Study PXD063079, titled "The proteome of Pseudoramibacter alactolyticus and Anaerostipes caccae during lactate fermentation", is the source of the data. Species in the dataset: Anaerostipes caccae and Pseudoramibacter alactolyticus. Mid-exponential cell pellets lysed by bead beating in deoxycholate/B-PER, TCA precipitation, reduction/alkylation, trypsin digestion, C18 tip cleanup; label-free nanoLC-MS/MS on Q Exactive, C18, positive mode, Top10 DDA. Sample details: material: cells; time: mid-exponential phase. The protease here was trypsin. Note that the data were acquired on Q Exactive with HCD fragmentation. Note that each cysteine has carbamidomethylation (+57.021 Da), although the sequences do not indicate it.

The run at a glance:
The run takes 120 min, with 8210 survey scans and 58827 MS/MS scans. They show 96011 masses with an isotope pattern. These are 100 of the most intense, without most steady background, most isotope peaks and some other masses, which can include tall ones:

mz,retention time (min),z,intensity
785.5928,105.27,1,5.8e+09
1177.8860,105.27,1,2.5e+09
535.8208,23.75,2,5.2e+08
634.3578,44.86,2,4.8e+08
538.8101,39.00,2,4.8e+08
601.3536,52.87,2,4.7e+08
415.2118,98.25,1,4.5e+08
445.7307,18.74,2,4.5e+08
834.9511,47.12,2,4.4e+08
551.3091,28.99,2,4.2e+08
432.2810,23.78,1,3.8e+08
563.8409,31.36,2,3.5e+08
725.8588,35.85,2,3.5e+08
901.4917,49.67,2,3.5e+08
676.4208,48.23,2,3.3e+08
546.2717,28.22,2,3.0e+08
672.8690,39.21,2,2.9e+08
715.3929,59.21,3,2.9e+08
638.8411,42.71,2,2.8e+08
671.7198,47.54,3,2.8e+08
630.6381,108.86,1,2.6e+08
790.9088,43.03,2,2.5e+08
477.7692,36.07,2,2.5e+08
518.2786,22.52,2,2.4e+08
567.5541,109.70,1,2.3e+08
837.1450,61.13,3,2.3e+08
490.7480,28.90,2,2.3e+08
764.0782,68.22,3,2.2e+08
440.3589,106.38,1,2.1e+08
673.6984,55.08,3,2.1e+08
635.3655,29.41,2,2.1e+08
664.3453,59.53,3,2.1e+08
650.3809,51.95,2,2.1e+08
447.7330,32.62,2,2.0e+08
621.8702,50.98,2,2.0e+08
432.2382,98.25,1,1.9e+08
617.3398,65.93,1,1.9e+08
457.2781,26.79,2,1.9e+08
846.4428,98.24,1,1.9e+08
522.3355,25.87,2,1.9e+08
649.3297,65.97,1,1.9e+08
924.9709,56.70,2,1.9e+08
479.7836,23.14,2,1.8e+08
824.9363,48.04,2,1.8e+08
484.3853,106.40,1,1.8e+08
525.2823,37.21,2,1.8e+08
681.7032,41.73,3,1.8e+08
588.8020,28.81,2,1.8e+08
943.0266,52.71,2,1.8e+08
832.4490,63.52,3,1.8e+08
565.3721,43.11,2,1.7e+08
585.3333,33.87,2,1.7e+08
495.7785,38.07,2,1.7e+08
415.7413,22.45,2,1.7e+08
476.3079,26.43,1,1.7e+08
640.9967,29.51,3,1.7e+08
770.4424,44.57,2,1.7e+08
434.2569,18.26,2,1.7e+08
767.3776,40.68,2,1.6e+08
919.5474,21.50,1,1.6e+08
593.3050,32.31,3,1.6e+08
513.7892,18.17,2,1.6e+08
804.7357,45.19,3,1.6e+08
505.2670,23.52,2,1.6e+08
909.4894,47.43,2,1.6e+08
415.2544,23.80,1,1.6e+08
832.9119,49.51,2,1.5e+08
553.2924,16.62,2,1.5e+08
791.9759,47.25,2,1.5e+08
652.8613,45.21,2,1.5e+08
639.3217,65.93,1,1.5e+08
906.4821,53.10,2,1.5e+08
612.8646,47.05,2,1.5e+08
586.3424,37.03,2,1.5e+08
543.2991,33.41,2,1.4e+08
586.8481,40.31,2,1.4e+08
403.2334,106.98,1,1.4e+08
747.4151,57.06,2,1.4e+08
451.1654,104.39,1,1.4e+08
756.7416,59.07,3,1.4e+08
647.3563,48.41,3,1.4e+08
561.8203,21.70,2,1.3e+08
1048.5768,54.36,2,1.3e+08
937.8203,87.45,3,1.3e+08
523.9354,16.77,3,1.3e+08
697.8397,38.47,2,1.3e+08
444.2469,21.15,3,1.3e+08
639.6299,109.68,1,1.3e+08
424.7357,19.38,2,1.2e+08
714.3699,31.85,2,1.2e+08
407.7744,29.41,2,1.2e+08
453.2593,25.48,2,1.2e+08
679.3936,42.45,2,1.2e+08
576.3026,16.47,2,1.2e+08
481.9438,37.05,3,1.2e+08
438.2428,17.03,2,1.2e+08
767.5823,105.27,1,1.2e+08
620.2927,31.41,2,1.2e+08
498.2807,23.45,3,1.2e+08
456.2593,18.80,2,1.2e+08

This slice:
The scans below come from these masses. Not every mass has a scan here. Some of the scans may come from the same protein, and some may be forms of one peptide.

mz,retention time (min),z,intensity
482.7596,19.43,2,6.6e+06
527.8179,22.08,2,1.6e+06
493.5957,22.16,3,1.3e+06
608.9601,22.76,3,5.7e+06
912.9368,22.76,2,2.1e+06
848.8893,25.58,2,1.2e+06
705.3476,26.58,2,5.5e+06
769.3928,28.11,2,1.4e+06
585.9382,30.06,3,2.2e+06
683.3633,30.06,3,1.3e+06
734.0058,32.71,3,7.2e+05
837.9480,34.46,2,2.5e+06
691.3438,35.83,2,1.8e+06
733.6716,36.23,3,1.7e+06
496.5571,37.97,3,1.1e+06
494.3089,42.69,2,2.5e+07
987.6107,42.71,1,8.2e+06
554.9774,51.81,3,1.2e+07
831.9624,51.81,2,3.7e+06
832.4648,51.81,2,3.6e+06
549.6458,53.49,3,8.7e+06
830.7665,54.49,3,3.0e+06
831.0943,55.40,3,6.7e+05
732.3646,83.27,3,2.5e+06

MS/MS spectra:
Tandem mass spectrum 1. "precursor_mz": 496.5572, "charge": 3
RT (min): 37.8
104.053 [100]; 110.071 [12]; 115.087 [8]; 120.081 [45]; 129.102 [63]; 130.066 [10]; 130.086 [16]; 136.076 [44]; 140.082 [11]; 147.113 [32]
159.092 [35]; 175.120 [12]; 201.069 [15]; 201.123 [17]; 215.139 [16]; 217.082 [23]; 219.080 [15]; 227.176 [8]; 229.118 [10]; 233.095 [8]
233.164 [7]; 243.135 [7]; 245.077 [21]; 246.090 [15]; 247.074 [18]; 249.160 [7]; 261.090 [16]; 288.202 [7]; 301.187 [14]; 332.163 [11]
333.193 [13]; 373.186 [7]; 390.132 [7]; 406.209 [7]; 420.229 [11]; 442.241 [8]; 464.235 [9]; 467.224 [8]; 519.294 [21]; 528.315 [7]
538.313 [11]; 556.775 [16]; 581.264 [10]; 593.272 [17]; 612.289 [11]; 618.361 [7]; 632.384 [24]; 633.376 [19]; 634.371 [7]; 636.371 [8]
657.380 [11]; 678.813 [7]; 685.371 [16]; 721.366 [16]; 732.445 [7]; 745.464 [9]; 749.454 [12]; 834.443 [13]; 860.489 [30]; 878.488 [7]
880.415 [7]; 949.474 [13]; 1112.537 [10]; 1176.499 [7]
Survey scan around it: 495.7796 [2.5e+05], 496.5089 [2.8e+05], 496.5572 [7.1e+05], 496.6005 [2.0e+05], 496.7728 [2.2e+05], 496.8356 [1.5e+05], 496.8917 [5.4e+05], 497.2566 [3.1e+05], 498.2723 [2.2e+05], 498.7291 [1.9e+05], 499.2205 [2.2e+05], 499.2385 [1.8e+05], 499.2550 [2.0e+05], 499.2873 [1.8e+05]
Marked peaks: 147.113 is y1 +K | 333.193 is y2 +W | 464.235 is y3 +M | 593.272 is y4 +E | 721.366 is y5 +K | 834.443 is y6 +L | 949.474 is y7 +D | 1112.537 is y8 +Y | 556.775 is y8++ | 678.813 is y10++ +DE | 247.074 is b2 +MD | 129.102 is y1-H2O | 130.086 is y1-NH3 | 612.289 is y9-H2O++ | 219.080 is a2 | 104.053 is Imm-M | 136.076 is Imm-Y | 159.092 is Imm-W
Putative peptide: MDEYDLKEMWK
Confidence: very high
Protein: Isocitrate dehydrogenase [NADP] (ANACAC_00151, B0M9I3, Anaerostipes caccae)

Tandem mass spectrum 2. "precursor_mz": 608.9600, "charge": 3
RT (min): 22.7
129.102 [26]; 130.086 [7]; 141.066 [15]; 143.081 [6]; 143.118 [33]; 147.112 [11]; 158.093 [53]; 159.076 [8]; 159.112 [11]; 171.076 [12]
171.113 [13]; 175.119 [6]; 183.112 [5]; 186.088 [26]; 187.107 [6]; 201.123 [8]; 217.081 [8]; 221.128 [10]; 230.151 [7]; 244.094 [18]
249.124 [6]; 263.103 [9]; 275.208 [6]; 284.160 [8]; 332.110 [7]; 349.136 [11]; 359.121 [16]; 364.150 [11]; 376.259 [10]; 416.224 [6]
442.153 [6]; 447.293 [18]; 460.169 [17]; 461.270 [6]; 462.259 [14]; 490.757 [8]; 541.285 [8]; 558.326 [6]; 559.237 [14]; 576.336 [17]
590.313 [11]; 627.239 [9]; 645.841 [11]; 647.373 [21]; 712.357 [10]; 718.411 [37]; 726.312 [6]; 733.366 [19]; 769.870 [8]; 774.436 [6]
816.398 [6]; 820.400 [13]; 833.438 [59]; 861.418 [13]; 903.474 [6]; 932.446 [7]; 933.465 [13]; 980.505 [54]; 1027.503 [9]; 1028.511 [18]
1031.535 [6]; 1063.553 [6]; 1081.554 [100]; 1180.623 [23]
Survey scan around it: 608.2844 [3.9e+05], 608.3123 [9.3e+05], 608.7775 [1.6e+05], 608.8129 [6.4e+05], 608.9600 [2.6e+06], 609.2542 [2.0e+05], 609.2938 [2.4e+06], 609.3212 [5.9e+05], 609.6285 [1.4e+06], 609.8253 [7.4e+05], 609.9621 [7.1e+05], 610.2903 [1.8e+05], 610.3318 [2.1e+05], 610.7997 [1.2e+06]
Marked peaks: 147.112 is y1 +K | 275.208 is y2 +K | 376.259 is y3 +T | 447.293 is y4 +A | 576.336 is y5 +E | 647.373 is y6 +A | 718.411 is y7 +A | 833.438 is y8 +D | 980.505 is y9 +F | 490.757 is y9++ | 1081.554 is y10 +T | 541.285 is y10++ | 1180.623 is y11 +V | 712.357 is y13++ +DQ | 769.870 is y14++ +D | 820.400 is y15++ +T | 186.088 is b2 +NA | 129.102 is y1-H2O | 130.086 is y1-NH3 | 558.326 is y5-H2O | 1063.553 is y10-H2O | 645.841 is y12-H2O++ | 627.239 is b6-H2O | 726.312 is b7-H2O | 158.093 is a2 | 143.081 is internal AA | 183.112 is internal VT-H2O | 201.123 is internal VT | 217.081 is internal TD | 221.128 is internal TF-CO | 230.151 is internal TK | 244.094 is internal DQ | 249.124 is internal TF | 263.103 is internal FD | 332.110 is internal TDD | 359.121 is internal DDQ | 364.150 is internal TFD | 460.169 is internal TDDQ
Putative peptide: NATDDQVTFDAAEATKK
Confidence: very high
Protein: Isocitrate dehydrogenase [NADP] (ANACAC_00151, B0M9I3, Anaerostipes caccae)
Probable co-eluting peptide: SVQEALEVTNK (2+), giving 187.107 is b2 | 461.270 is y4 | 590.313 is y5 | 774.436 is y7 | 903.474 is y8 | 1031.535 is y9

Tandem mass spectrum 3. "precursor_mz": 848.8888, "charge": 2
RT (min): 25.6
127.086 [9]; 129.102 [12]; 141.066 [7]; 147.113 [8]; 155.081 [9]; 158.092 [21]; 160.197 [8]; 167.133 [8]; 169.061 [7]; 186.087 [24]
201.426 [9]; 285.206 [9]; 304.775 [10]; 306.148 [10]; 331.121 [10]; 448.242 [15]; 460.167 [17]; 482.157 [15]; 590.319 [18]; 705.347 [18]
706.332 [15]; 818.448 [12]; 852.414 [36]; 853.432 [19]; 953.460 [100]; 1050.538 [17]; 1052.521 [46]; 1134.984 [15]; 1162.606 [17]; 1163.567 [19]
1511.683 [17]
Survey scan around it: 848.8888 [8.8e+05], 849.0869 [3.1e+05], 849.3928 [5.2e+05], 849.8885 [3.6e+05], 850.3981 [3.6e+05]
Against scan 2, this peptide measures about 128.10 Da lighter. Shared peaks include that scan's b2 and y1. Shifted by that mass: scan 2's y5 to 448.242 (y4 here), y7 to 590.319 (y6 here), y8 to 705.347 (y7 here), y9 to 852.414 (y8 here), y10 to 953.460 (y9 here).
Marked peaks: 147.113 is y1 +K | 448.242 is y4 +EAT | 590.319 is y6 +AA | 705.347 is y7 +D | 852.414 is y8 +F | 953.460 is y9 +T | 1052.521 is y10 +V | 1511.683 is y14 | 186.087 is b2 +NA | 129.102 is y1-H2O | 1163.567 is y11-NH3 | 169.061 is b2-NH3 | 158.092 is a2 | 460.167 is internal TDDQ
Putative peptide: NATDDQVTFDAAEATK
Confidence: very high
Protein: Isocitrate dehydrogenase [NADP] (ANACAC_00151, B0M9I3, Anaerostipes caccae)

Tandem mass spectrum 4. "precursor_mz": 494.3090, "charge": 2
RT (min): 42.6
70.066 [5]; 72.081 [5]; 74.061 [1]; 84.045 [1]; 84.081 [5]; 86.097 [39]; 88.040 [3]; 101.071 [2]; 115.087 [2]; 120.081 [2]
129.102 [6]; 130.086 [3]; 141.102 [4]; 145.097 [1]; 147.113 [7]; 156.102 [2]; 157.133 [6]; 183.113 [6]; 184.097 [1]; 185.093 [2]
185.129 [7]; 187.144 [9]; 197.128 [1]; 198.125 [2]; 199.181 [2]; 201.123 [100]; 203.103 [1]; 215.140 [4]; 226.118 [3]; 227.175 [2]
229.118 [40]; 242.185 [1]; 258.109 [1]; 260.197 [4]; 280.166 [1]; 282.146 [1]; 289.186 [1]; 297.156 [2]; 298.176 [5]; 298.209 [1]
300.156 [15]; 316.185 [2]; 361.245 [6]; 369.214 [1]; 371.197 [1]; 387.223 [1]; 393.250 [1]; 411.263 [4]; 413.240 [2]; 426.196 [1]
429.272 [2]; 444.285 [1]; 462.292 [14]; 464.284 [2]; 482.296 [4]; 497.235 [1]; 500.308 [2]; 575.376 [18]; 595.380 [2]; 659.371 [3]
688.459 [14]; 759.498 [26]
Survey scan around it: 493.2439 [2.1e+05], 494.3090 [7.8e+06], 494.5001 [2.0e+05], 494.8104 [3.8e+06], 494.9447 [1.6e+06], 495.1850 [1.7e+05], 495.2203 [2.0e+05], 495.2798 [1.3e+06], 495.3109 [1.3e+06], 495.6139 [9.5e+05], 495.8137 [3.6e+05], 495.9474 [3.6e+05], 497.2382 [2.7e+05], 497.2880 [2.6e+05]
Marked peaks: 147.113 is y1 +K | 260.197 is y2 +L | 361.245 is y3 +T | 462.292 is y4 +T | 575.376 is y5 +I | 688.459 is y6 +L | 759.498 is y7 +A | 229.118 is b2 +DL | 300.156 is b3 +A | 413.240 is b4 +L | 129.102 is y1-H2O | 130.086 is y1-NH3 | 242.185 is y2-H2O | 444.285 is y4-H2O | 282.146 is b3-H2O | 88.040 is a1 | 201.123 is a2 | 157.133 is internal LA-CO | 185.093 is internal TT-H2O | 185.129 is internal LA | 187.144 is internal IT-CO | 197.128 is internal IT-H2O | 199.181 is internal LI-CO | 203.103 is internal TT | 215.140 is internal IT | 227.175 is internal LI | 298.176 is internal ITT-H2O | 316.185 is internal ITT | 429.272 is internal LITT | 74.061 is Imm-T | 84.081 is Imm-K-NH3 | 86.097 is Imm-L/I
Putative peptide: DLALITTLK
Confidence: very high
Protein: Isocitrate dehydrogenase [NADP] (ANACAC_00151, B0M9I3, Anaerostipes caccae)

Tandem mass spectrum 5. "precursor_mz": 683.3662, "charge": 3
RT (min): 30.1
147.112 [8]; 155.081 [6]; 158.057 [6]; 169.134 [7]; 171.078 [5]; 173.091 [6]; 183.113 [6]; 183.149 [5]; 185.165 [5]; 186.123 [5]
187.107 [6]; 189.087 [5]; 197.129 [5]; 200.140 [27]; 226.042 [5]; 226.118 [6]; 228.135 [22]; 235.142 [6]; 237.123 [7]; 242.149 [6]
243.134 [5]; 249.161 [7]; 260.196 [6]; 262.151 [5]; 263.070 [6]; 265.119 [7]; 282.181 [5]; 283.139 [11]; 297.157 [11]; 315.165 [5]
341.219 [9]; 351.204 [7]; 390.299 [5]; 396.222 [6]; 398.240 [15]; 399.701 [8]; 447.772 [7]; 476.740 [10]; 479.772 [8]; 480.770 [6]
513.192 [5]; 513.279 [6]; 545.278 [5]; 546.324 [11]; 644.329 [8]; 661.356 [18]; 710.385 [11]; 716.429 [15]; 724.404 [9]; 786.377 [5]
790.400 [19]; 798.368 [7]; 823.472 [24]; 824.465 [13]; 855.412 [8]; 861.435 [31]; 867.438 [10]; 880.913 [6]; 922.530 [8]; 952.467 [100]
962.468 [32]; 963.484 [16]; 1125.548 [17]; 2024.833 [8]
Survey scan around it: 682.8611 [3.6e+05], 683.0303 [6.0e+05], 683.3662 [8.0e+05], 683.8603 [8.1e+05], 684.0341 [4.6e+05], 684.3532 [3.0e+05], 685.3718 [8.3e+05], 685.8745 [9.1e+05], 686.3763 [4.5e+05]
Marked peaks: 147.112 is y1 +K | 260.196 is y2 +I | 546.324 is y5 +GTQ | 661.356 is y6 +D | 790.400 is y7 +E | 861.435 is y8 +A | 962.468 is y9 +T | 1125.548 is y10 +Y | 197.129 is b2 +VP | 710.385 is b8 | 823.472 is b9 +L | 922.530 is b10 +V | 644.329 is y6-NH3 | 169.134 is a2 | 226.118 is internal PGA | 283.139 is internal PGAG
Putative peptide: VPGAGKAELVYTAEDGTQIK as its M+1 isotope
Confidence: very high
Protein: Isocitrate dehydrogenase [NADP] (ANACAC_00151, B0M9I3, Anaerostipes caccae)

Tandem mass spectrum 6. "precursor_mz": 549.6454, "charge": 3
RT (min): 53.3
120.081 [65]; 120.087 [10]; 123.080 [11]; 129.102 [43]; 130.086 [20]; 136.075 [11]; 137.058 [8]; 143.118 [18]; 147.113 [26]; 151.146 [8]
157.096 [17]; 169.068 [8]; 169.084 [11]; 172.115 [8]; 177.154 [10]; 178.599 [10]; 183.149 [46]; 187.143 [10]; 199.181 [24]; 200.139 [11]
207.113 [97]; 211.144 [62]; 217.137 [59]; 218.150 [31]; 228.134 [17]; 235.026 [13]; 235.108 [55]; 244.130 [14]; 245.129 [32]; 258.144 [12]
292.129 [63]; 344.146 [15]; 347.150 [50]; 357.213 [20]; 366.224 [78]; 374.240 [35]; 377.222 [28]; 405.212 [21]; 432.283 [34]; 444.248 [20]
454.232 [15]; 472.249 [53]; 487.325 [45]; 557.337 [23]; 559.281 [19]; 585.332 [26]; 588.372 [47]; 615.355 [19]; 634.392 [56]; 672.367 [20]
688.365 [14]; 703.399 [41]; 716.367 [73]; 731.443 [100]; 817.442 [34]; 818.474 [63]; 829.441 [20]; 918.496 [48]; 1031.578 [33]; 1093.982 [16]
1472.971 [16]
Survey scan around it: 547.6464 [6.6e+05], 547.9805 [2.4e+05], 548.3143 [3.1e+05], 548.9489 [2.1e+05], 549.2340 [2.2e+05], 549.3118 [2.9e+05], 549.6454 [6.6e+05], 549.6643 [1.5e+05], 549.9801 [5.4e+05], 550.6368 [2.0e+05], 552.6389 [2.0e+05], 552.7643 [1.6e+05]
Marked peaks: 147.113 is y1 +K | 374.240 is y3 +NL | 487.325 is y4 +I | 634.392 is y5 +F | 731.443 is y6 +P | 366.224 is y6++ | 818.474 is y7 +S | 245.129 is b2 +MI | 716.367 is b6 | 829.441 is b7 +L | 129.102 is y1-H2O | 130.086 is y1-NH3 | 357.213 is y3-NH3 | 217.137 is a2 | 688.365 is a6 | 344.146 is internal DDL | 120.081 is Imm-F
Putative peptide: MIKDDLLSPFINLK
Confidence: very high
Protein: Isocitrate dehydrogenase [NADP] (ANACAC_00151, B0M9I3, Anaerostipes caccae)

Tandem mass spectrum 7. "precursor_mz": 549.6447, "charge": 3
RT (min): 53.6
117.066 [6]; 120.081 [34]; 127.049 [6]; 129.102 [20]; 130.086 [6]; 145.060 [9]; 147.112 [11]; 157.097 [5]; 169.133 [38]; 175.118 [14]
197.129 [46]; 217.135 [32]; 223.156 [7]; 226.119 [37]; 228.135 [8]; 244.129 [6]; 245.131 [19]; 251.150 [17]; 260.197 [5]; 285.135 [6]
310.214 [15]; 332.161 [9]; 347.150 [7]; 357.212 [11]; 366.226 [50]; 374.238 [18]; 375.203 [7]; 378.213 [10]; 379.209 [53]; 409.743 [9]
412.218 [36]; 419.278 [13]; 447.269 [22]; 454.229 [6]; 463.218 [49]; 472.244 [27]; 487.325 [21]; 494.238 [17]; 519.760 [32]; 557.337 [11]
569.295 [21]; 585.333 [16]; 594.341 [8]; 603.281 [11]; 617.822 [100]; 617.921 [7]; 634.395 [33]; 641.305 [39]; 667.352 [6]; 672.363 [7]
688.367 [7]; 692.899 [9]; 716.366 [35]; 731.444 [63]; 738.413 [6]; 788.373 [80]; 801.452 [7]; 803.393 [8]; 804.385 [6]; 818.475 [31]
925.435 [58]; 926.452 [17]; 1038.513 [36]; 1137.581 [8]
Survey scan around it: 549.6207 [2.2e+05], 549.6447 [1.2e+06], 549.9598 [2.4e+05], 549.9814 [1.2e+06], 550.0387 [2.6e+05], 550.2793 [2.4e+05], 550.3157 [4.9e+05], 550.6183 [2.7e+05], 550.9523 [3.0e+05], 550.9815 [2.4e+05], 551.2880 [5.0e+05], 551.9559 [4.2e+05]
The same precursor as scan 6 and at about the same time. The peaks in common include that scan's b6, y1, y3, y4, y5, y6, y6++ and y7.
Marked peaks: 147.112 is y1 +K | 260.197 is y2 +L | 374.238 is y3 +N | 487.325 is y4 +I | 634.395 is y5 +F | 731.444 is y6 +P | 366.226 is y6++ | 818.475 is y7 +S | 409.743 is y7++ | 245.131 is b2 +MI | 603.281 is b5 +KDD | 716.366 is b6 +L | 129.102 is y1-H2O | 130.086 is y1-NH3 | 357.212 is y3-NH3 | 801.452 is y7-NH3 | 692.899 is y12-H2O++ | 217.135 is a2 | 688.367 is a6 | 332.161 is internal SPF | 375.203 is internal FIN | 120.081 is Imm-F
Putative peptide: MIKDDLLSPFINLK
Confidence: very high
Protein: Isocitrate dehydrogenase [NADP] (ANACAC_00151, B0M9I3, Anaerostipes caccae)

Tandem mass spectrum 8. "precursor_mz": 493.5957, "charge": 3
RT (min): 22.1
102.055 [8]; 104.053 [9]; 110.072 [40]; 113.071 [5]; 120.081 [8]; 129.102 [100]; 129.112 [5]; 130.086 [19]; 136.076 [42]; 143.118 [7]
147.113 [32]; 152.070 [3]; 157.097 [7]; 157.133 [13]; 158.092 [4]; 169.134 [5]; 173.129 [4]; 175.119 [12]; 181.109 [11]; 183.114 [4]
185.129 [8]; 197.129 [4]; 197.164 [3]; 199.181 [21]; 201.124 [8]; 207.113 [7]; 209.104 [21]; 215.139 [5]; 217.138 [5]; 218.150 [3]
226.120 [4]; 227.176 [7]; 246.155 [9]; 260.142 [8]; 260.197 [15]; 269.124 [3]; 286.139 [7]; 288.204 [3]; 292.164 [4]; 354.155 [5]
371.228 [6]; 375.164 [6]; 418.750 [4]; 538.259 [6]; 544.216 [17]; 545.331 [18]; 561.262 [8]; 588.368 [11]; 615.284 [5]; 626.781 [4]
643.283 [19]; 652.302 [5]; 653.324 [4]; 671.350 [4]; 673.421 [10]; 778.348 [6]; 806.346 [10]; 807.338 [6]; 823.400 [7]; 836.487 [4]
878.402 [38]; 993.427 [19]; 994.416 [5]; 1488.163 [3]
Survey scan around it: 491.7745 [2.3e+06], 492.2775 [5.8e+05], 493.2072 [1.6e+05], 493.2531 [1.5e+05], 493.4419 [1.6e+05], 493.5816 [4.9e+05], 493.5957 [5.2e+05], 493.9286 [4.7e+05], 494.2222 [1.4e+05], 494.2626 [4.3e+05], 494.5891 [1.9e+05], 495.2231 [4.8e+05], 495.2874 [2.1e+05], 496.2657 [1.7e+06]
Marked peaks: 147.113 is y1 +K | 260.197 is y2 +I | 545.331 is y5 +GVE | 673.421 is y6 +K | 836.487 is y7 +Y | 418.750 is y7++ | 671.350 is y12++ | 209.104 is b2 +HA | 544.216 is b5 +YGD | 643.283 is b6 +V | 806.346 is b7 +Y | 129.102 is y1-H2O | 130.086 is y1-NH3 | 371.228 is y3-H2O | 354.155 is b3-H2O | 181.109 is a2 | 615.284 is a6 | 778.348 is a7 | 286.139 is internal GVE | 102.055 is Imm-E | 110.072 is Imm-H | 136.076 is Imm-Y
Putative peptide: HAYGDVYKGVEIK
Confidence: very high
Protein: Isocitrate dehydrogenase [NADP] (ANACAC_00151, B0M9I3, Anaerostipes caccae)

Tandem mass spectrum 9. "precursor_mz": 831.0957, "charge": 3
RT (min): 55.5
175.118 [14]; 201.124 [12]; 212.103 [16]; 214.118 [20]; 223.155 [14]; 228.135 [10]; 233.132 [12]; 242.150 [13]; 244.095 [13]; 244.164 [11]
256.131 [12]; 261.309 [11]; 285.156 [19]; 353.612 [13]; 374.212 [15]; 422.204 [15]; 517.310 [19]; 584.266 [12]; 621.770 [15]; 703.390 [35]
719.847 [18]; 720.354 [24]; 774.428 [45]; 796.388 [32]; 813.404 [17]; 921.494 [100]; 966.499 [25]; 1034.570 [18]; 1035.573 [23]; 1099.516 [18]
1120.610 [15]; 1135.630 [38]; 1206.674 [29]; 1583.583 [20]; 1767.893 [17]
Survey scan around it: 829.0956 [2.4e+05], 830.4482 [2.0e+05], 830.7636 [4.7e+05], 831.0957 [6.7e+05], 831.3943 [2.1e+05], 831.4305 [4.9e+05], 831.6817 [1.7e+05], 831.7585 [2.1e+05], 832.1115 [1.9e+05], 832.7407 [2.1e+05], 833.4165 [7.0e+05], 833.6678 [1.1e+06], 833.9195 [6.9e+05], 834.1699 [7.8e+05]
Marked peaks: 175.118 is y1 +R | 517.310 is y5 | 703.390 is y6 +W | 774.428 is y7 +A | 921.494 is y8 +F | 1034.570 is y9 +I | 1135.630 is y10 +T | 1206.674 is y11 +A | 584.266 is b11-H2O++ | 719.847 is b14-H2O++ | 223.155 is a2 | 242.150 is internal GAL | 720.354 is b14-H2O++ iso1 | 1035.573 is y9 iso1
Putative peptide: HLKGEETSTN(+0.98)SVATIFAWTGALR as its M+1 isotope
Confidence: moderate
Other candidates: HLKGEETSTNSVATIFAWTGALR as its M+2 isotope (very low)
Protein: Isocitrate dehydrogenase [NADP] (ANACAC_00151, B0M9I3, Anaerostipes caccae)

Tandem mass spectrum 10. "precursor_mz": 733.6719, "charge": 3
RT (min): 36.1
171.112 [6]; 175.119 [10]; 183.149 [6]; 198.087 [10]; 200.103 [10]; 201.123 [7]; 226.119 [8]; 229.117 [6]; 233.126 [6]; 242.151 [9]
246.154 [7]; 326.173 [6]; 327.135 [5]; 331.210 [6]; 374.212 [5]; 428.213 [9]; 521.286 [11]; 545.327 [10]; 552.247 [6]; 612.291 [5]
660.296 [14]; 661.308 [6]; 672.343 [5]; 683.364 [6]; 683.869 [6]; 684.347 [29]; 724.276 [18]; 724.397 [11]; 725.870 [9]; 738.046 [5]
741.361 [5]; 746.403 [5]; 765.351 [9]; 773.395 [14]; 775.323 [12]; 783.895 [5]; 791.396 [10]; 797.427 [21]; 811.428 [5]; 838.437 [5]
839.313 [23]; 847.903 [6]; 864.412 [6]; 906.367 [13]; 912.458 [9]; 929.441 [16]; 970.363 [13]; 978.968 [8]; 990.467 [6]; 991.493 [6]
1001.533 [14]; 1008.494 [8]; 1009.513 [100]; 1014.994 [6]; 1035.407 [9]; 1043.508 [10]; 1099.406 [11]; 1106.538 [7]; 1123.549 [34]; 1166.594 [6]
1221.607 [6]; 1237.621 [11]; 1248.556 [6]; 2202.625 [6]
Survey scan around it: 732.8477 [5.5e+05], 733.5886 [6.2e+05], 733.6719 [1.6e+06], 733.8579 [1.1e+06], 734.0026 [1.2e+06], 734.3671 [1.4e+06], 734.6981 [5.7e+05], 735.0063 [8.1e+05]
Marked peaks: 175.119 is y1 +R | 552.247 is y4 +EM(+15.99)T | 839.313 is y7 +DGD | 970.363 is y8 +M | 1099.406 is y9 +E | 791.396 is b7 | 1001.533 is b9 +PL | 660.296 is y6-CH4SO | 775.323 is y7-CH4SO | 906.367 is y8-CH4SO | 1035.407 is y9-CH4SO | 672.343 is b6-H2O | 773.395 is b7-H2O
Putative peptide: SKIEMTTPLVEMDGDEM(+15.99)TR
Confidence: high
Protein: Isocitrate dehydrogenase [NADP] (ANACAC_00151, B0M9I3, Anaerostipes caccae)

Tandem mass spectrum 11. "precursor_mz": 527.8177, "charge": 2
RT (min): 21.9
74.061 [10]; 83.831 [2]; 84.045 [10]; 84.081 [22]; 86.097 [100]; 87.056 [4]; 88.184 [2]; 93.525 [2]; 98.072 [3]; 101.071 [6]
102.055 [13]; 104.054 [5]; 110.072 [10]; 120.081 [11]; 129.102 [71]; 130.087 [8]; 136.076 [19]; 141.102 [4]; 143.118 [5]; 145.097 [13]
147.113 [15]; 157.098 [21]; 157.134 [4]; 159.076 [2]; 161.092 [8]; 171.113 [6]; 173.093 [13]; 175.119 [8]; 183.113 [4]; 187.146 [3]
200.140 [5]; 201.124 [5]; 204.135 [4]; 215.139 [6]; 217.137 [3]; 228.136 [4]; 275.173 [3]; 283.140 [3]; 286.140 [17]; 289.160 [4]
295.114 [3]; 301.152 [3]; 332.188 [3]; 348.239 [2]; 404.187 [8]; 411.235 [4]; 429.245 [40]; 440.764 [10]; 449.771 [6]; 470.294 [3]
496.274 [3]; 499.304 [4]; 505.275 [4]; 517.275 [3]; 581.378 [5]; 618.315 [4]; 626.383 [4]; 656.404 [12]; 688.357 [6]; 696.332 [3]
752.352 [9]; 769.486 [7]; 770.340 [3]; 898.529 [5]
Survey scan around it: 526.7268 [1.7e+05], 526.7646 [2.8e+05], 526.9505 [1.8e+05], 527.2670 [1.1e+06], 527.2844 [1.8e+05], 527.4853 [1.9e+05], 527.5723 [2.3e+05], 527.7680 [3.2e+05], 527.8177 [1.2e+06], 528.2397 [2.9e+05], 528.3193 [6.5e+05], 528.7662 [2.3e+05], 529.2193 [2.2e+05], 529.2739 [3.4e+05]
Marked peaks: 147.113 is y1 +K | 204.135 is y2 +G | 275.173 is y3 +A | 332.188 is y4 +G | 429.245 is y5 +P | 656.404 is y7 +KV | 769.486 is y8 +I | 898.529 is y9 +E | 449.771 is y9++ | 499.304 is y10++ +V | 157.098 is b2 +GV | 286.140 is b3 +E | 626.383 is b6 +IKV | 130.087 is y1-NH3 | 440.764 is y9-H2O++ | 129.102 is a2 | 283.140 is internal PGAG | 470.294 is internal VEIK | 84.045 is Imm-E-H2O | 84.081 is Imm-K-NH3 | 86.097 is Imm-L/I | 102.055 is Imm-E
Putative peptide: GVEIKVPGAGK
Confidence: very high
Protein: Isocitrate dehydrogenase [NADP] (ANACAC_00151, B0M9I3, Anaerostipes caccae)

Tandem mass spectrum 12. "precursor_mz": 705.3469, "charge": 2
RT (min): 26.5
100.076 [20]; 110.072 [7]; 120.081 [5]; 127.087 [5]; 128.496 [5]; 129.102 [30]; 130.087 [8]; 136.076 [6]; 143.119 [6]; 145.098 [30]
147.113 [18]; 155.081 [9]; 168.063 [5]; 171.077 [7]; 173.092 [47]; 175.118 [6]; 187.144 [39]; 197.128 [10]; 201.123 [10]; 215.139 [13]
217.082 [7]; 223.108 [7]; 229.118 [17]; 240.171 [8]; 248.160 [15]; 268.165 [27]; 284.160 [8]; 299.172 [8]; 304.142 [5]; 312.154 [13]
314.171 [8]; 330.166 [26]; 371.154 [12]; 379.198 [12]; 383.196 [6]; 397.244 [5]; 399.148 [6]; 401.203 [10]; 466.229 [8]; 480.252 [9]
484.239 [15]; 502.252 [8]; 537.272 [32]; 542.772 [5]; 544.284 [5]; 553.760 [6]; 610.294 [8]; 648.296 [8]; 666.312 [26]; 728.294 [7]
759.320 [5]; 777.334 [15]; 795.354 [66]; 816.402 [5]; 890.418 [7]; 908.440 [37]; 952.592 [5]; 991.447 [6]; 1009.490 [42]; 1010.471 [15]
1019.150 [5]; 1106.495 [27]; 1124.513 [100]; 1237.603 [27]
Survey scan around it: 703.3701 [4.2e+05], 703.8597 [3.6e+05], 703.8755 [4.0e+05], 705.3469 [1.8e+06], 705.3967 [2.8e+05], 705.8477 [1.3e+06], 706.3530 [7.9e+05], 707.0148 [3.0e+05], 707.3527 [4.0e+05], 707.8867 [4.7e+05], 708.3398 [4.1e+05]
Marked peaks: 147.113 is y1 +K | 248.160 is y2 +T | 379.198 is y3 +M | 480.252 is y4 +T | 537.272 is y5 +G | 666.312 is y6 +E | 795.354 is y7 +E | 908.440 is y8 +I | 1009.490 is y9 +T | 1124.513 is y10 +D | 1237.603 is y11 +I | 173.092 is b2 +AT | 401.203 is b4 +ID | 502.252 is b5 +T | 129.102 is y1-H2O | 130.087 is y1-NH3 | 648.296 is y6-H2O | 890.418 is y8-H2O | 1106.495 is y10-H2O | 553.760 is y10-H2O++ | 610.294 is y11-H2O++ | 155.081 is b2-H2O | 268.165 is b3-H2O | 383.196 is b4-H2O | 484.239 is b5-H2O | 145.098 is a2 | 187.144 is internal TI-CO | 197.128 is internal TI-H2O | 201.123 is internal ID-CO | 215.139 is internal TI | 217.082 is internal DT | 229.118 is internal ID | 312.154 is internal TID-H2O | 330.166 is internal TID
Putative peptide: ATIDTIEEGTMTK
Confidence: very high
Protein: Isocitrate dehydrogenase [NADP] (ANACAC_00151, B0M9I3, Anaerostipes caccae)

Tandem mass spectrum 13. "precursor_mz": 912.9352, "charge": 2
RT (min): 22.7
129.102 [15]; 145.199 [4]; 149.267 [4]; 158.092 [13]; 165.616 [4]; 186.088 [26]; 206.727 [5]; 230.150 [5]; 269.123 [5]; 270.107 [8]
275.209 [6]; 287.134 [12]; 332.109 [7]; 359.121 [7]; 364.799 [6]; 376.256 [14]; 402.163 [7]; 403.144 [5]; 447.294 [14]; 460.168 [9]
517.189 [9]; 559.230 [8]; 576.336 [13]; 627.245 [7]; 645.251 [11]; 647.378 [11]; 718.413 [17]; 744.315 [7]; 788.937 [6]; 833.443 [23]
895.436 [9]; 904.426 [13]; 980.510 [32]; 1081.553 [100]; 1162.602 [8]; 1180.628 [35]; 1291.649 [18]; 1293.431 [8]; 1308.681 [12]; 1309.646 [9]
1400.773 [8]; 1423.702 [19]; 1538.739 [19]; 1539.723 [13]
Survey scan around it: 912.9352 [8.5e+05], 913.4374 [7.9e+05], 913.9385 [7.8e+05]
The same neutral mass as scan 2, in a different charge state and at about the same time. Recurring here: that scan's y4, y5, y6, y7, y8, y9, y10 and y11.
Marked peaks: 275.209 is y2 +KK | 376.256 is y3 +T | 447.294 is y4 +A | 576.336 is y5 +E | 647.378 is y6 +A | 718.413 is y7 +A | 833.443 is y8 +D | 980.510 is y9 +F | 1081.553 is y10 +T | 1180.628 is y11 +V | 1308.681 is y12 +Q | 1423.702 is y13 +D | 1538.739 is y14 +D | 186.088 is b2 +NA | 287.134 is b3 +T | 402.163 is b4 +D | 517.189 is b5 +D | 645.251 is b6 +Q | 744.315 is b7 +V | 129.102 is y1-H2O | 1162.602 is y11-H2O | 1291.649 is y12-NH3 | 269.123 is b3-H2O | 270.107 is b3-NH3 | 627.245 is b6-H2O | 158.092 is a2 | 904.426 is prec-NH3++ | 230.150 is internal TK | 332.109 is internal TDD | 359.121 is internal DDQ | 403.144 is internal ATDD | 460.168 is internal TDDQ
Putative peptide: NATDDQVTFDAAEATKK
Confidence: very high
Protein: Isocitrate dehydrogenase [NADP] (ANACAC_00151, B0M9I3, Anaerostipes caccae)

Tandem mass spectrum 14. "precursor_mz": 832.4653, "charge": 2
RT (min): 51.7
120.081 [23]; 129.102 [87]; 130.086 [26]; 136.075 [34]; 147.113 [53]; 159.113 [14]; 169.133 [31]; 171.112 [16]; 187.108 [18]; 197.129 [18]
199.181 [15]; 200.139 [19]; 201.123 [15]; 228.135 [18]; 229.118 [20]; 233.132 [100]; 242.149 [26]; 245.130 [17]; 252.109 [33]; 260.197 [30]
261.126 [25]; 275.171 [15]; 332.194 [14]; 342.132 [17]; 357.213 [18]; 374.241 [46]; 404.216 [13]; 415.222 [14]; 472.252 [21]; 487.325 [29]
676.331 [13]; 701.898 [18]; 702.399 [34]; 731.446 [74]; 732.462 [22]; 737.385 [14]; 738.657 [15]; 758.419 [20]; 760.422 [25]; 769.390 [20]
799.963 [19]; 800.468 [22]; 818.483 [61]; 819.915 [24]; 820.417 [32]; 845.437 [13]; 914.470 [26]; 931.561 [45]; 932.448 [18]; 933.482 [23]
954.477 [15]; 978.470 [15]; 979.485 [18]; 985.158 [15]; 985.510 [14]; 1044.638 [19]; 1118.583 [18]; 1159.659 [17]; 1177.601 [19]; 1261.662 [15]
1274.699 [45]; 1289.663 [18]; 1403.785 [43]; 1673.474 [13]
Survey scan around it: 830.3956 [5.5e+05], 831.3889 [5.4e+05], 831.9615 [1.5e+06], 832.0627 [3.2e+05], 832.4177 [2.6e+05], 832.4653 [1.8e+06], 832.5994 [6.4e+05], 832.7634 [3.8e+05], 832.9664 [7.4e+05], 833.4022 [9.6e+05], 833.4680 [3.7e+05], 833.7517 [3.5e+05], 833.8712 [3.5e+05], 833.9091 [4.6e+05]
Marked peaks: 147.113 is y1 +K | 260.197 is y2 +L | 374.241 is y3 +N | 487.325 is y4 +I | 731.446 is y6 +PF | 818.483 is y7 +S | 931.561 is y8 +L | 1044.638 is y9 +L | 1159.659 is y10 +D | 1274.699 is y11 +D | 701.898 is y12++ +K | 261.126 is b2 +M(+15.99)I | 845.437 is b7 | 1289.663 is b11 | 129.102 is y1-H2O | 130.086 is y1-NH3 | 357.213 is y3-NH3 | 800.468 is y7-H2O | 197.129 is b2-CH4SO | 914.470 is b8-H2O | 233.132 is a2 | 799.963 is prec-CH4SO++ | 200.139 is internal IN-CO | 201.123 is internal LS | 228.135 is internal IN | 229.118 is internal DL | 245.130 is internal PF | 472.252 is internal PFIN | 120.081 is Imm-F | 702.399 is y12++ iso1
Putative peptide: M(+15.99)IKDDLLSPFINLK as its M+1 isotope
Confidence: very high
Protein: Isocitrate dehydrogenase [NADP] (ANACAC_00151, B0M9I3, Anaerostipes caccae)

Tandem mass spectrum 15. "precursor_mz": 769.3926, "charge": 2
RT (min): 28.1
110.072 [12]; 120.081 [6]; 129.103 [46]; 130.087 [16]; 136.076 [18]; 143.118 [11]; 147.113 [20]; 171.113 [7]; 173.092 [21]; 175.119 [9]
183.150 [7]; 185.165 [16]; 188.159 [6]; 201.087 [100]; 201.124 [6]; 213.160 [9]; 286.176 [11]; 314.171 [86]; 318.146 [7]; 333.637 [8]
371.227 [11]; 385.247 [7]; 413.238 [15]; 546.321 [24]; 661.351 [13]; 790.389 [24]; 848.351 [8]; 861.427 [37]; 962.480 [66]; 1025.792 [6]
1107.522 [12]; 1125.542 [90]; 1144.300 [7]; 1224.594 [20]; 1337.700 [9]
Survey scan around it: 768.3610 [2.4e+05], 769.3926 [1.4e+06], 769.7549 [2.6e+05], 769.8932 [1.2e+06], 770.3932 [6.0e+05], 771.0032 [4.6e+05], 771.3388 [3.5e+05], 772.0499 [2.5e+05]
Marked peaks: 147.113 is y1 +K | 546.321 is y5 | 661.351 is y6 +D | 790.389 is y7 +E | 861.427 is y8 +A | 962.480 is y9 +T | 1125.542 is y10 +Y | 1224.594 is y11 +V | 1337.700 is y12 +L | 201.087 is b2 +AE | 314.171 is b3 +L | 413.238 is b4 +V | 129.103 is y1-H2O | 130.087 is y1-NH3 | 371.227 is y3-NH3 | 1107.522 is y10-H2O | 173.092 is a2 | 286.176 is a3 | 385.247 is a4 | 185.165 is internal LV-CO | 213.160 is internal LV | 136.076 is Imm-Y
Putative peptide: AELVYTAEDGTQIK
Confidence: very high
Protein: Isocitrate dehydrogenase [NADP] (ANACAC_00151, B0M9I3, Anaerostipes caccae)

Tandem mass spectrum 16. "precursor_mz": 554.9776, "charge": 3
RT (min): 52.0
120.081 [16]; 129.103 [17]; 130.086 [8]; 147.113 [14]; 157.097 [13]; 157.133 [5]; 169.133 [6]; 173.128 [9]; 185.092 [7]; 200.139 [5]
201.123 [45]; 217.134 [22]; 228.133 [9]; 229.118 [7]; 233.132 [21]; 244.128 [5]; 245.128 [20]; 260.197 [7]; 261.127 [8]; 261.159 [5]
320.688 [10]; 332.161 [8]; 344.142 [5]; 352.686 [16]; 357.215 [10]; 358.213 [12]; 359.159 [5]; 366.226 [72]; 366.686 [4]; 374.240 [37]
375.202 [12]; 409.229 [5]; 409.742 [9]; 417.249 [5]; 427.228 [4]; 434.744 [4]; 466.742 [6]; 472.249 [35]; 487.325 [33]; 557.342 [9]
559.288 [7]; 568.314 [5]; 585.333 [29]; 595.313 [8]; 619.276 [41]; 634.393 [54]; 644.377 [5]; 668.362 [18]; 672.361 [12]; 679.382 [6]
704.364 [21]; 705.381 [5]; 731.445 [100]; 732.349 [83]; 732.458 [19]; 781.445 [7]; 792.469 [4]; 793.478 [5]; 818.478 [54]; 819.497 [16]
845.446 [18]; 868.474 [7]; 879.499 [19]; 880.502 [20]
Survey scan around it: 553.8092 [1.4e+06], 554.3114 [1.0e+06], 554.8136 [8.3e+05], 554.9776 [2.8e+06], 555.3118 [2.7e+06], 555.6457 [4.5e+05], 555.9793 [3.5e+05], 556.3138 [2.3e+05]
Relative to scan 6, this peptide measures about 16.00 Da heavier. The peaks in common include scan 6's y1, y3, y4, y5, y6, y6++ and y7. Shifted by that mass: that scan's b2 to 261.127, b7 to 845.446.
Marked peaks: 147.113 is y1 +K | 260.197 is y2 +L | 374.240 is y3 +N | 487.325 is y4 +I | 634.393 is y5 +F | 731.445 is y6 +P | 366.226 is y6++ | 818.478 is y7 +S | 409.742 is y7++ | 261.127 is b2 +M(+15.99)I | 619.276 is b5 +KDD | 366.686 is b6++ +L | 845.446 is b7 +L | 466.742 is b8++ +S | 129.103 is y1-H2O | 130.086 is y1-NH3 | 357.215 is y3-NH3 | 668.362 is b6-CH4SO | 781.445 is b7-CH4SO | 868.474 is b8-CH4SO | 233.132 is a2 | 157.097 is internal SP-CO | 173.128 is internal LS-CO | 185.092 is internal SP | 200.139 is internal IN-CO | 201.123 is internal LS | 217.134 is internal PF-CO | 228.133 is internal IN | 229.118 is internal DL | 244.128 is internal KD | 245.128 is internal PF | 261.159 is internal FI | 332.161 is internal SPF | 358.213 is internal PFI | 359.159 is internal KDD | 375.202 is internal FIN | 120.081 is Imm-F
Putative peptide: M(+15.99)IKDDLLSPFINLK
Confidence: very high
Protein: Isocitrate dehydrogenase [NADP] (ANACAC_00151, B0M9I3, Anaerostipes caccae)

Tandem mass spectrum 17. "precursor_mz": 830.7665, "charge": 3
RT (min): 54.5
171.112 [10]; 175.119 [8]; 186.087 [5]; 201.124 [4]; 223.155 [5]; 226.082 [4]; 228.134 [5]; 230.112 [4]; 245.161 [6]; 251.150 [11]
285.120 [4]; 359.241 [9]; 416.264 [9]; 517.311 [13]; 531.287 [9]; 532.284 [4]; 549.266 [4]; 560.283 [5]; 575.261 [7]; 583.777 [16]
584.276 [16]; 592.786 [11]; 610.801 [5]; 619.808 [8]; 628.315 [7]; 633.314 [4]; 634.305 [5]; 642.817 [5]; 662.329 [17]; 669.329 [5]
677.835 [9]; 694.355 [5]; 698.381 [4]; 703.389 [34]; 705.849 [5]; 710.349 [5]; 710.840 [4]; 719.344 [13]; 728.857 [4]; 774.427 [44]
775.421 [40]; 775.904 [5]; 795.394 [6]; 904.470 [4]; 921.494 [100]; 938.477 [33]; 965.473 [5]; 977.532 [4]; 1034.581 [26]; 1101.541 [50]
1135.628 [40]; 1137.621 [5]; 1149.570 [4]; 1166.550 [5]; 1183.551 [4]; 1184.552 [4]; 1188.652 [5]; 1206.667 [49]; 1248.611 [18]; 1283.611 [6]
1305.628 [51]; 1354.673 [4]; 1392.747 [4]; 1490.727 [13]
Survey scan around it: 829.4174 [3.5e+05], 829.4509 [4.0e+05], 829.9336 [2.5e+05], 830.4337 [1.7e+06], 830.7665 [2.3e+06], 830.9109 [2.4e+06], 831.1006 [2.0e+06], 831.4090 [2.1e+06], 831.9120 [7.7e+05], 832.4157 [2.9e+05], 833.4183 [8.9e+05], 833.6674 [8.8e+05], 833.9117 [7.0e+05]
Marked peaks: 175.119 is y1 +R | 359.241 is y3 +AL | 416.264 is y4 +G | 517.311 is y5 +T | 703.389 is y6 +W | 774.427 is y7 +A | 921.494 is y8 +F | 1034.581 is y9 +I | 1135.628 is y10 +T | 1206.667 is y11 +A | 1392.747 is y13 +SV | 251.150 is b2 +HL | 694.355 is b6 | 795.394 is b7 +T | 549.266 is b10++ +STN | 1184.552 is b11 +S | 592.786 is b11++ | 1283.611 is b12 +V | 1354.673 is b13 +A | 677.835 is b13++ | 1101.541 is b21++ | 904.470 is y8-NH3 | 1188.652 is y11-H2O | 965.473 is b9-H2O | 1166.550 is b11-H2O | 583.777 is b11-H2O++ | 584.276 is b11-NH3++ | 633.314 is b12-H2O++ | 669.329 is b13-NH3++ | 719.344 is b14-H2O++ | 775.904 is b15-H2O++ | 1149.570 is b22-NH3++ | 223.155 is a2 | 171.112 is internal VA | 230.112 is internal TGA
Putative peptide: HLKGEETSTNSVATIFAWTGALR as its M+1 isotope
Confidence: very high
Protein: Isocitrate dehydrogenase [NADP] (ANACAC_00151, B0M9I3, Anaerostipes caccae)

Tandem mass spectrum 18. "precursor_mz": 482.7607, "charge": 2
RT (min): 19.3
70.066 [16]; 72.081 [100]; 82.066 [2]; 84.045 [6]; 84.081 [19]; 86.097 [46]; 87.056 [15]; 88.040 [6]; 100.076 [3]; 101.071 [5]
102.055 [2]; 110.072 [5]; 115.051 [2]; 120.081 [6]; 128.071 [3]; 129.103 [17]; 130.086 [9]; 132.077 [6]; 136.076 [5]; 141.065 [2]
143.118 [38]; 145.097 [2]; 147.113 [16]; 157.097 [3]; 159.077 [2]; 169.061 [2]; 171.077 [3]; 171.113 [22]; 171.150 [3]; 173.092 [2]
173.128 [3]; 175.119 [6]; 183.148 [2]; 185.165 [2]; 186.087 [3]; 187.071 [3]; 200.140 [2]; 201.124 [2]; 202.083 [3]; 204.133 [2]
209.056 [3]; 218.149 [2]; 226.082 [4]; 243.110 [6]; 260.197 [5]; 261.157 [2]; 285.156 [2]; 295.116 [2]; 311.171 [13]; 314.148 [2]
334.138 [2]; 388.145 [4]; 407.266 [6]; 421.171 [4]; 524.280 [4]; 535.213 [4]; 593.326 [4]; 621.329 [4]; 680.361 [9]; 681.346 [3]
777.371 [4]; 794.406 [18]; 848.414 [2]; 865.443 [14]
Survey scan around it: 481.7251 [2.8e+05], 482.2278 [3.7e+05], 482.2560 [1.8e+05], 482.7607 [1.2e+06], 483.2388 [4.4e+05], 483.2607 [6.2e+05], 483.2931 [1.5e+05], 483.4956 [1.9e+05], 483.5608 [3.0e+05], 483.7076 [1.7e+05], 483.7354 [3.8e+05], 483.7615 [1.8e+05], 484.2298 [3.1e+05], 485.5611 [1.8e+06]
Marked peaks: 147.113 is y1 +K | 260.197 is y2 +I | 407.266 is y3 +F | 593.326 is y5 +GE | 680.361 is y6 +S | 794.406 is y7 +N | 865.443 is y8 +A | 171.113 is b2 +VA | 285.156 is b3 +N | 129.103 is y1-H2O | 130.086 is y1-NH3 | 777.371 is y7-NH3 | 848.414 is y8-NH3 | 143.118 is a2 | 159.077 is internal GE-CO | 169.061 is internal GE-H2O | 186.087 is internal AN | 187.071 is internal GE | 202.083 is internal NS | 334.138 is internal GEF | 388.145 is internal NSGE | 421.171 is internal SGEF | 72.081 is Imm-V | 84.045 is Imm-E-H2O | 84.081 is Imm-K-NH3 | 86.097 is Imm-L/I | 87.056 is Imm-N | 102.055 is Imm-E | 120.081 is Imm-F
Putative peptide: VANSGEFIK
Confidence: very high
Protein: Isocitrate dehydrogenase [NADP] (ANACAC_00151, B0M9I3, Anaerostipes caccae)

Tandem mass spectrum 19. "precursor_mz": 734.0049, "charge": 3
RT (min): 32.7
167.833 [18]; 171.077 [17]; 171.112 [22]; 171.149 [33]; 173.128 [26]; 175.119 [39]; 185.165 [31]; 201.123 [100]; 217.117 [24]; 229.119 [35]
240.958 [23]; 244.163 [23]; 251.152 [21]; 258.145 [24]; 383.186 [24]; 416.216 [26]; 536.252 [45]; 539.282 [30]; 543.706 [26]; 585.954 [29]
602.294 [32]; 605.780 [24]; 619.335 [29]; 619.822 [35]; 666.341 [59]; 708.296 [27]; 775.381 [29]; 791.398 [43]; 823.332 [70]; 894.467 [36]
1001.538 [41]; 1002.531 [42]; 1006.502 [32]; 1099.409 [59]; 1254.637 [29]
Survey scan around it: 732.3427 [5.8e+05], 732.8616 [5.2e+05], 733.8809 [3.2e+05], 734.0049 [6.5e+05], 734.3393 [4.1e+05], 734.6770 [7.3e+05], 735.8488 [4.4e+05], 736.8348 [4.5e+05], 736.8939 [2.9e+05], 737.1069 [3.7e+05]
Marked peaks: 175.119 is y1 +R | 536.252 is y4 +EMT | 708.296 is y6 +GD | 823.332 is y7 +D | 1099.409 is y9 +EM(+15.99) | 791.398 is b7 | 1001.538 is b9 +PL
Putative peptide: SKIEMTTPLVEM(+15.99)DGDEMTR as its M+1 isotope
Confidence: high
Protein: Isocitrate dehydrogenase [NADP] (ANACAC_00151, B0M9I3, Anaerostipes caccae)

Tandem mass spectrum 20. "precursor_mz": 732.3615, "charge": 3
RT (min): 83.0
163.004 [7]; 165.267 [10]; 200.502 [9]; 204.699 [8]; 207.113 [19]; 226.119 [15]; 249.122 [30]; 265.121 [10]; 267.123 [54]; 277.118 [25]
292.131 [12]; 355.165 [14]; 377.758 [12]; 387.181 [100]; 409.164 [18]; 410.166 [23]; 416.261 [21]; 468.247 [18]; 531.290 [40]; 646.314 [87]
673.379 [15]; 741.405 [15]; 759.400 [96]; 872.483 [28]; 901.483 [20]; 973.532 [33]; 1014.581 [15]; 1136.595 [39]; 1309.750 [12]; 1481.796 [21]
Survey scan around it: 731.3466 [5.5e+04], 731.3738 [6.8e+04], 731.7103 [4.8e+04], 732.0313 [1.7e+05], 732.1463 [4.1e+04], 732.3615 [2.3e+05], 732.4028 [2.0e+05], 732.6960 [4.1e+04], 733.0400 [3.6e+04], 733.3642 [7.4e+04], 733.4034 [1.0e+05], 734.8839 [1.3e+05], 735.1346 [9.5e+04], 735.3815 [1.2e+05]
Marked peaks: 416.261 is y4 | 531.290 is y5 +D | 646.314 is y6 +D | 759.400 is y7 +I | 872.483 is y8 +L | 973.532 is y9 +T | 1136.595 is y10 +Y | 277.118 is b2 +FE | 249.122 is a2 | 265.121 is internal YT
Putative peptide: FETAGIEYFYTLIDDAVAR as its M+1 isotope
Confidence: high
Protein: Isocitrate dehydrogenase [NADP] (ANACAC_00151, B0M9I3, Anaerostipes caccae)

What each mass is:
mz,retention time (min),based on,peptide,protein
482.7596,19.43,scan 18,VANSGEFIK,Isocitrate dehydrogenase [NADP] (B0M9I3)
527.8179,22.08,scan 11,GVEIKVPGAGK,Isocitrate dehydrogenase [NADP] (B0M9I3)
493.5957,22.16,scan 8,HAYGDVYKGVEIK,Isocitrate dehydrogenase [NADP] (B0M9I3)
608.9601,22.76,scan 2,NATDDQVTFDAAEATKK,Isocitrate dehydrogenase [NADP] (B0M9I3)
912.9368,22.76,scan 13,NATDDQVTFDAAEATKK,Isocitrate dehydrogenase [NADP] (B0M9I3)
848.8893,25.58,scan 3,NATDDQVTFDAAEATK,Isocitrate dehydrogenase [NADP] (B0M9I3)
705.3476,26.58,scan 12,ATIDTIEEGTMTK,Isocitrate dehydrogenase [NADP] (B0M9I3)
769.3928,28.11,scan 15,AELVYTAEDGTQIK,Isocitrate dehydrogenase [NADP] (B0M9I3)
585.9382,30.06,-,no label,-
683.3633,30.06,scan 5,VPGAGKAELVYTAEDGTQIK as its M+1 isotope,Isocitrate dehydrogenase [NADP] (B0M9I3)
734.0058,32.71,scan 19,SKIEMTTPLVEM(+15.99)DGDEMTR as its M+1 isotope,Isocitrate dehydrogenase [NADP] (B0M9I3)
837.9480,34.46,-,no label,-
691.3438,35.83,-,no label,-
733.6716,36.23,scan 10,SKIEMTTPLVEMDGDEM(+15.99)TR,Isocitrate dehydrogenase [NADP] (B0M9I3)
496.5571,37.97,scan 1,MDEYDLKEMWK,Isocitrate dehydrogenase [NADP] (B0M9I3)
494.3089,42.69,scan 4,DLALITTLK,Isocitrate dehydrogenase [NADP] (B0M9I3)
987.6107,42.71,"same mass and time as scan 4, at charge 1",DLALITTLK,Isocitrate dehydrogenase [NADP] (B0M9I3)
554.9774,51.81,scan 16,M(+15.99)IKDDLLSPFINLK,Isocitrate dehydrogenase [NADP] (B0M9I3)
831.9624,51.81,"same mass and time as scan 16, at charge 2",M(+15.99)IKDDLLSPFINLK,Isocitrate dehydrogenase [NADP] (B0M9I3)
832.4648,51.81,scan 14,M(+15.99)IKDDLLSPFINLK as its M+1 isotope,Isocitrate dehydrogenase [NADP] (B0M9I3)
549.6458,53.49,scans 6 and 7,MIKDDLLSPFINLK,Isocitrate dehydrogenase [NADP] (B0M9I3)
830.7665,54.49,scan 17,HLKGEETSTNSVATIFAWTGALR as its M+1 isotope,Isocitrate dehydrogenase [NADP] (B0M9I3)
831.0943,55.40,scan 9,HLKGEETSTN(+0.98)SVATIFAWTGALR as its M+1 isotope (uncertain),Isocitrate dehydrogenase [NADP] (B0M9I3)
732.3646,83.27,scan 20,FETAGIEYFYTLIDDAVAR as its M+1 isotope,Isocitrate dehydrogenase [NADP] (B0M9I3)

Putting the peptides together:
- Scans 1, 2, 3, 4, 5, 6, 7, 8, 9, 10, 11, 12, 13, 14, 15, 16, 17, 18, 19 and 20: 14 peptides of Isocitrate dehydrogenase [NADP] (ANACAC_00151, B0M9I3, Anaerostipes caccae). These scans cover residues 2-20, 25-38, 50-66, 83-93, 133-165, 237-255, 316-338, 359-380 and 384-392 of its 398 residues.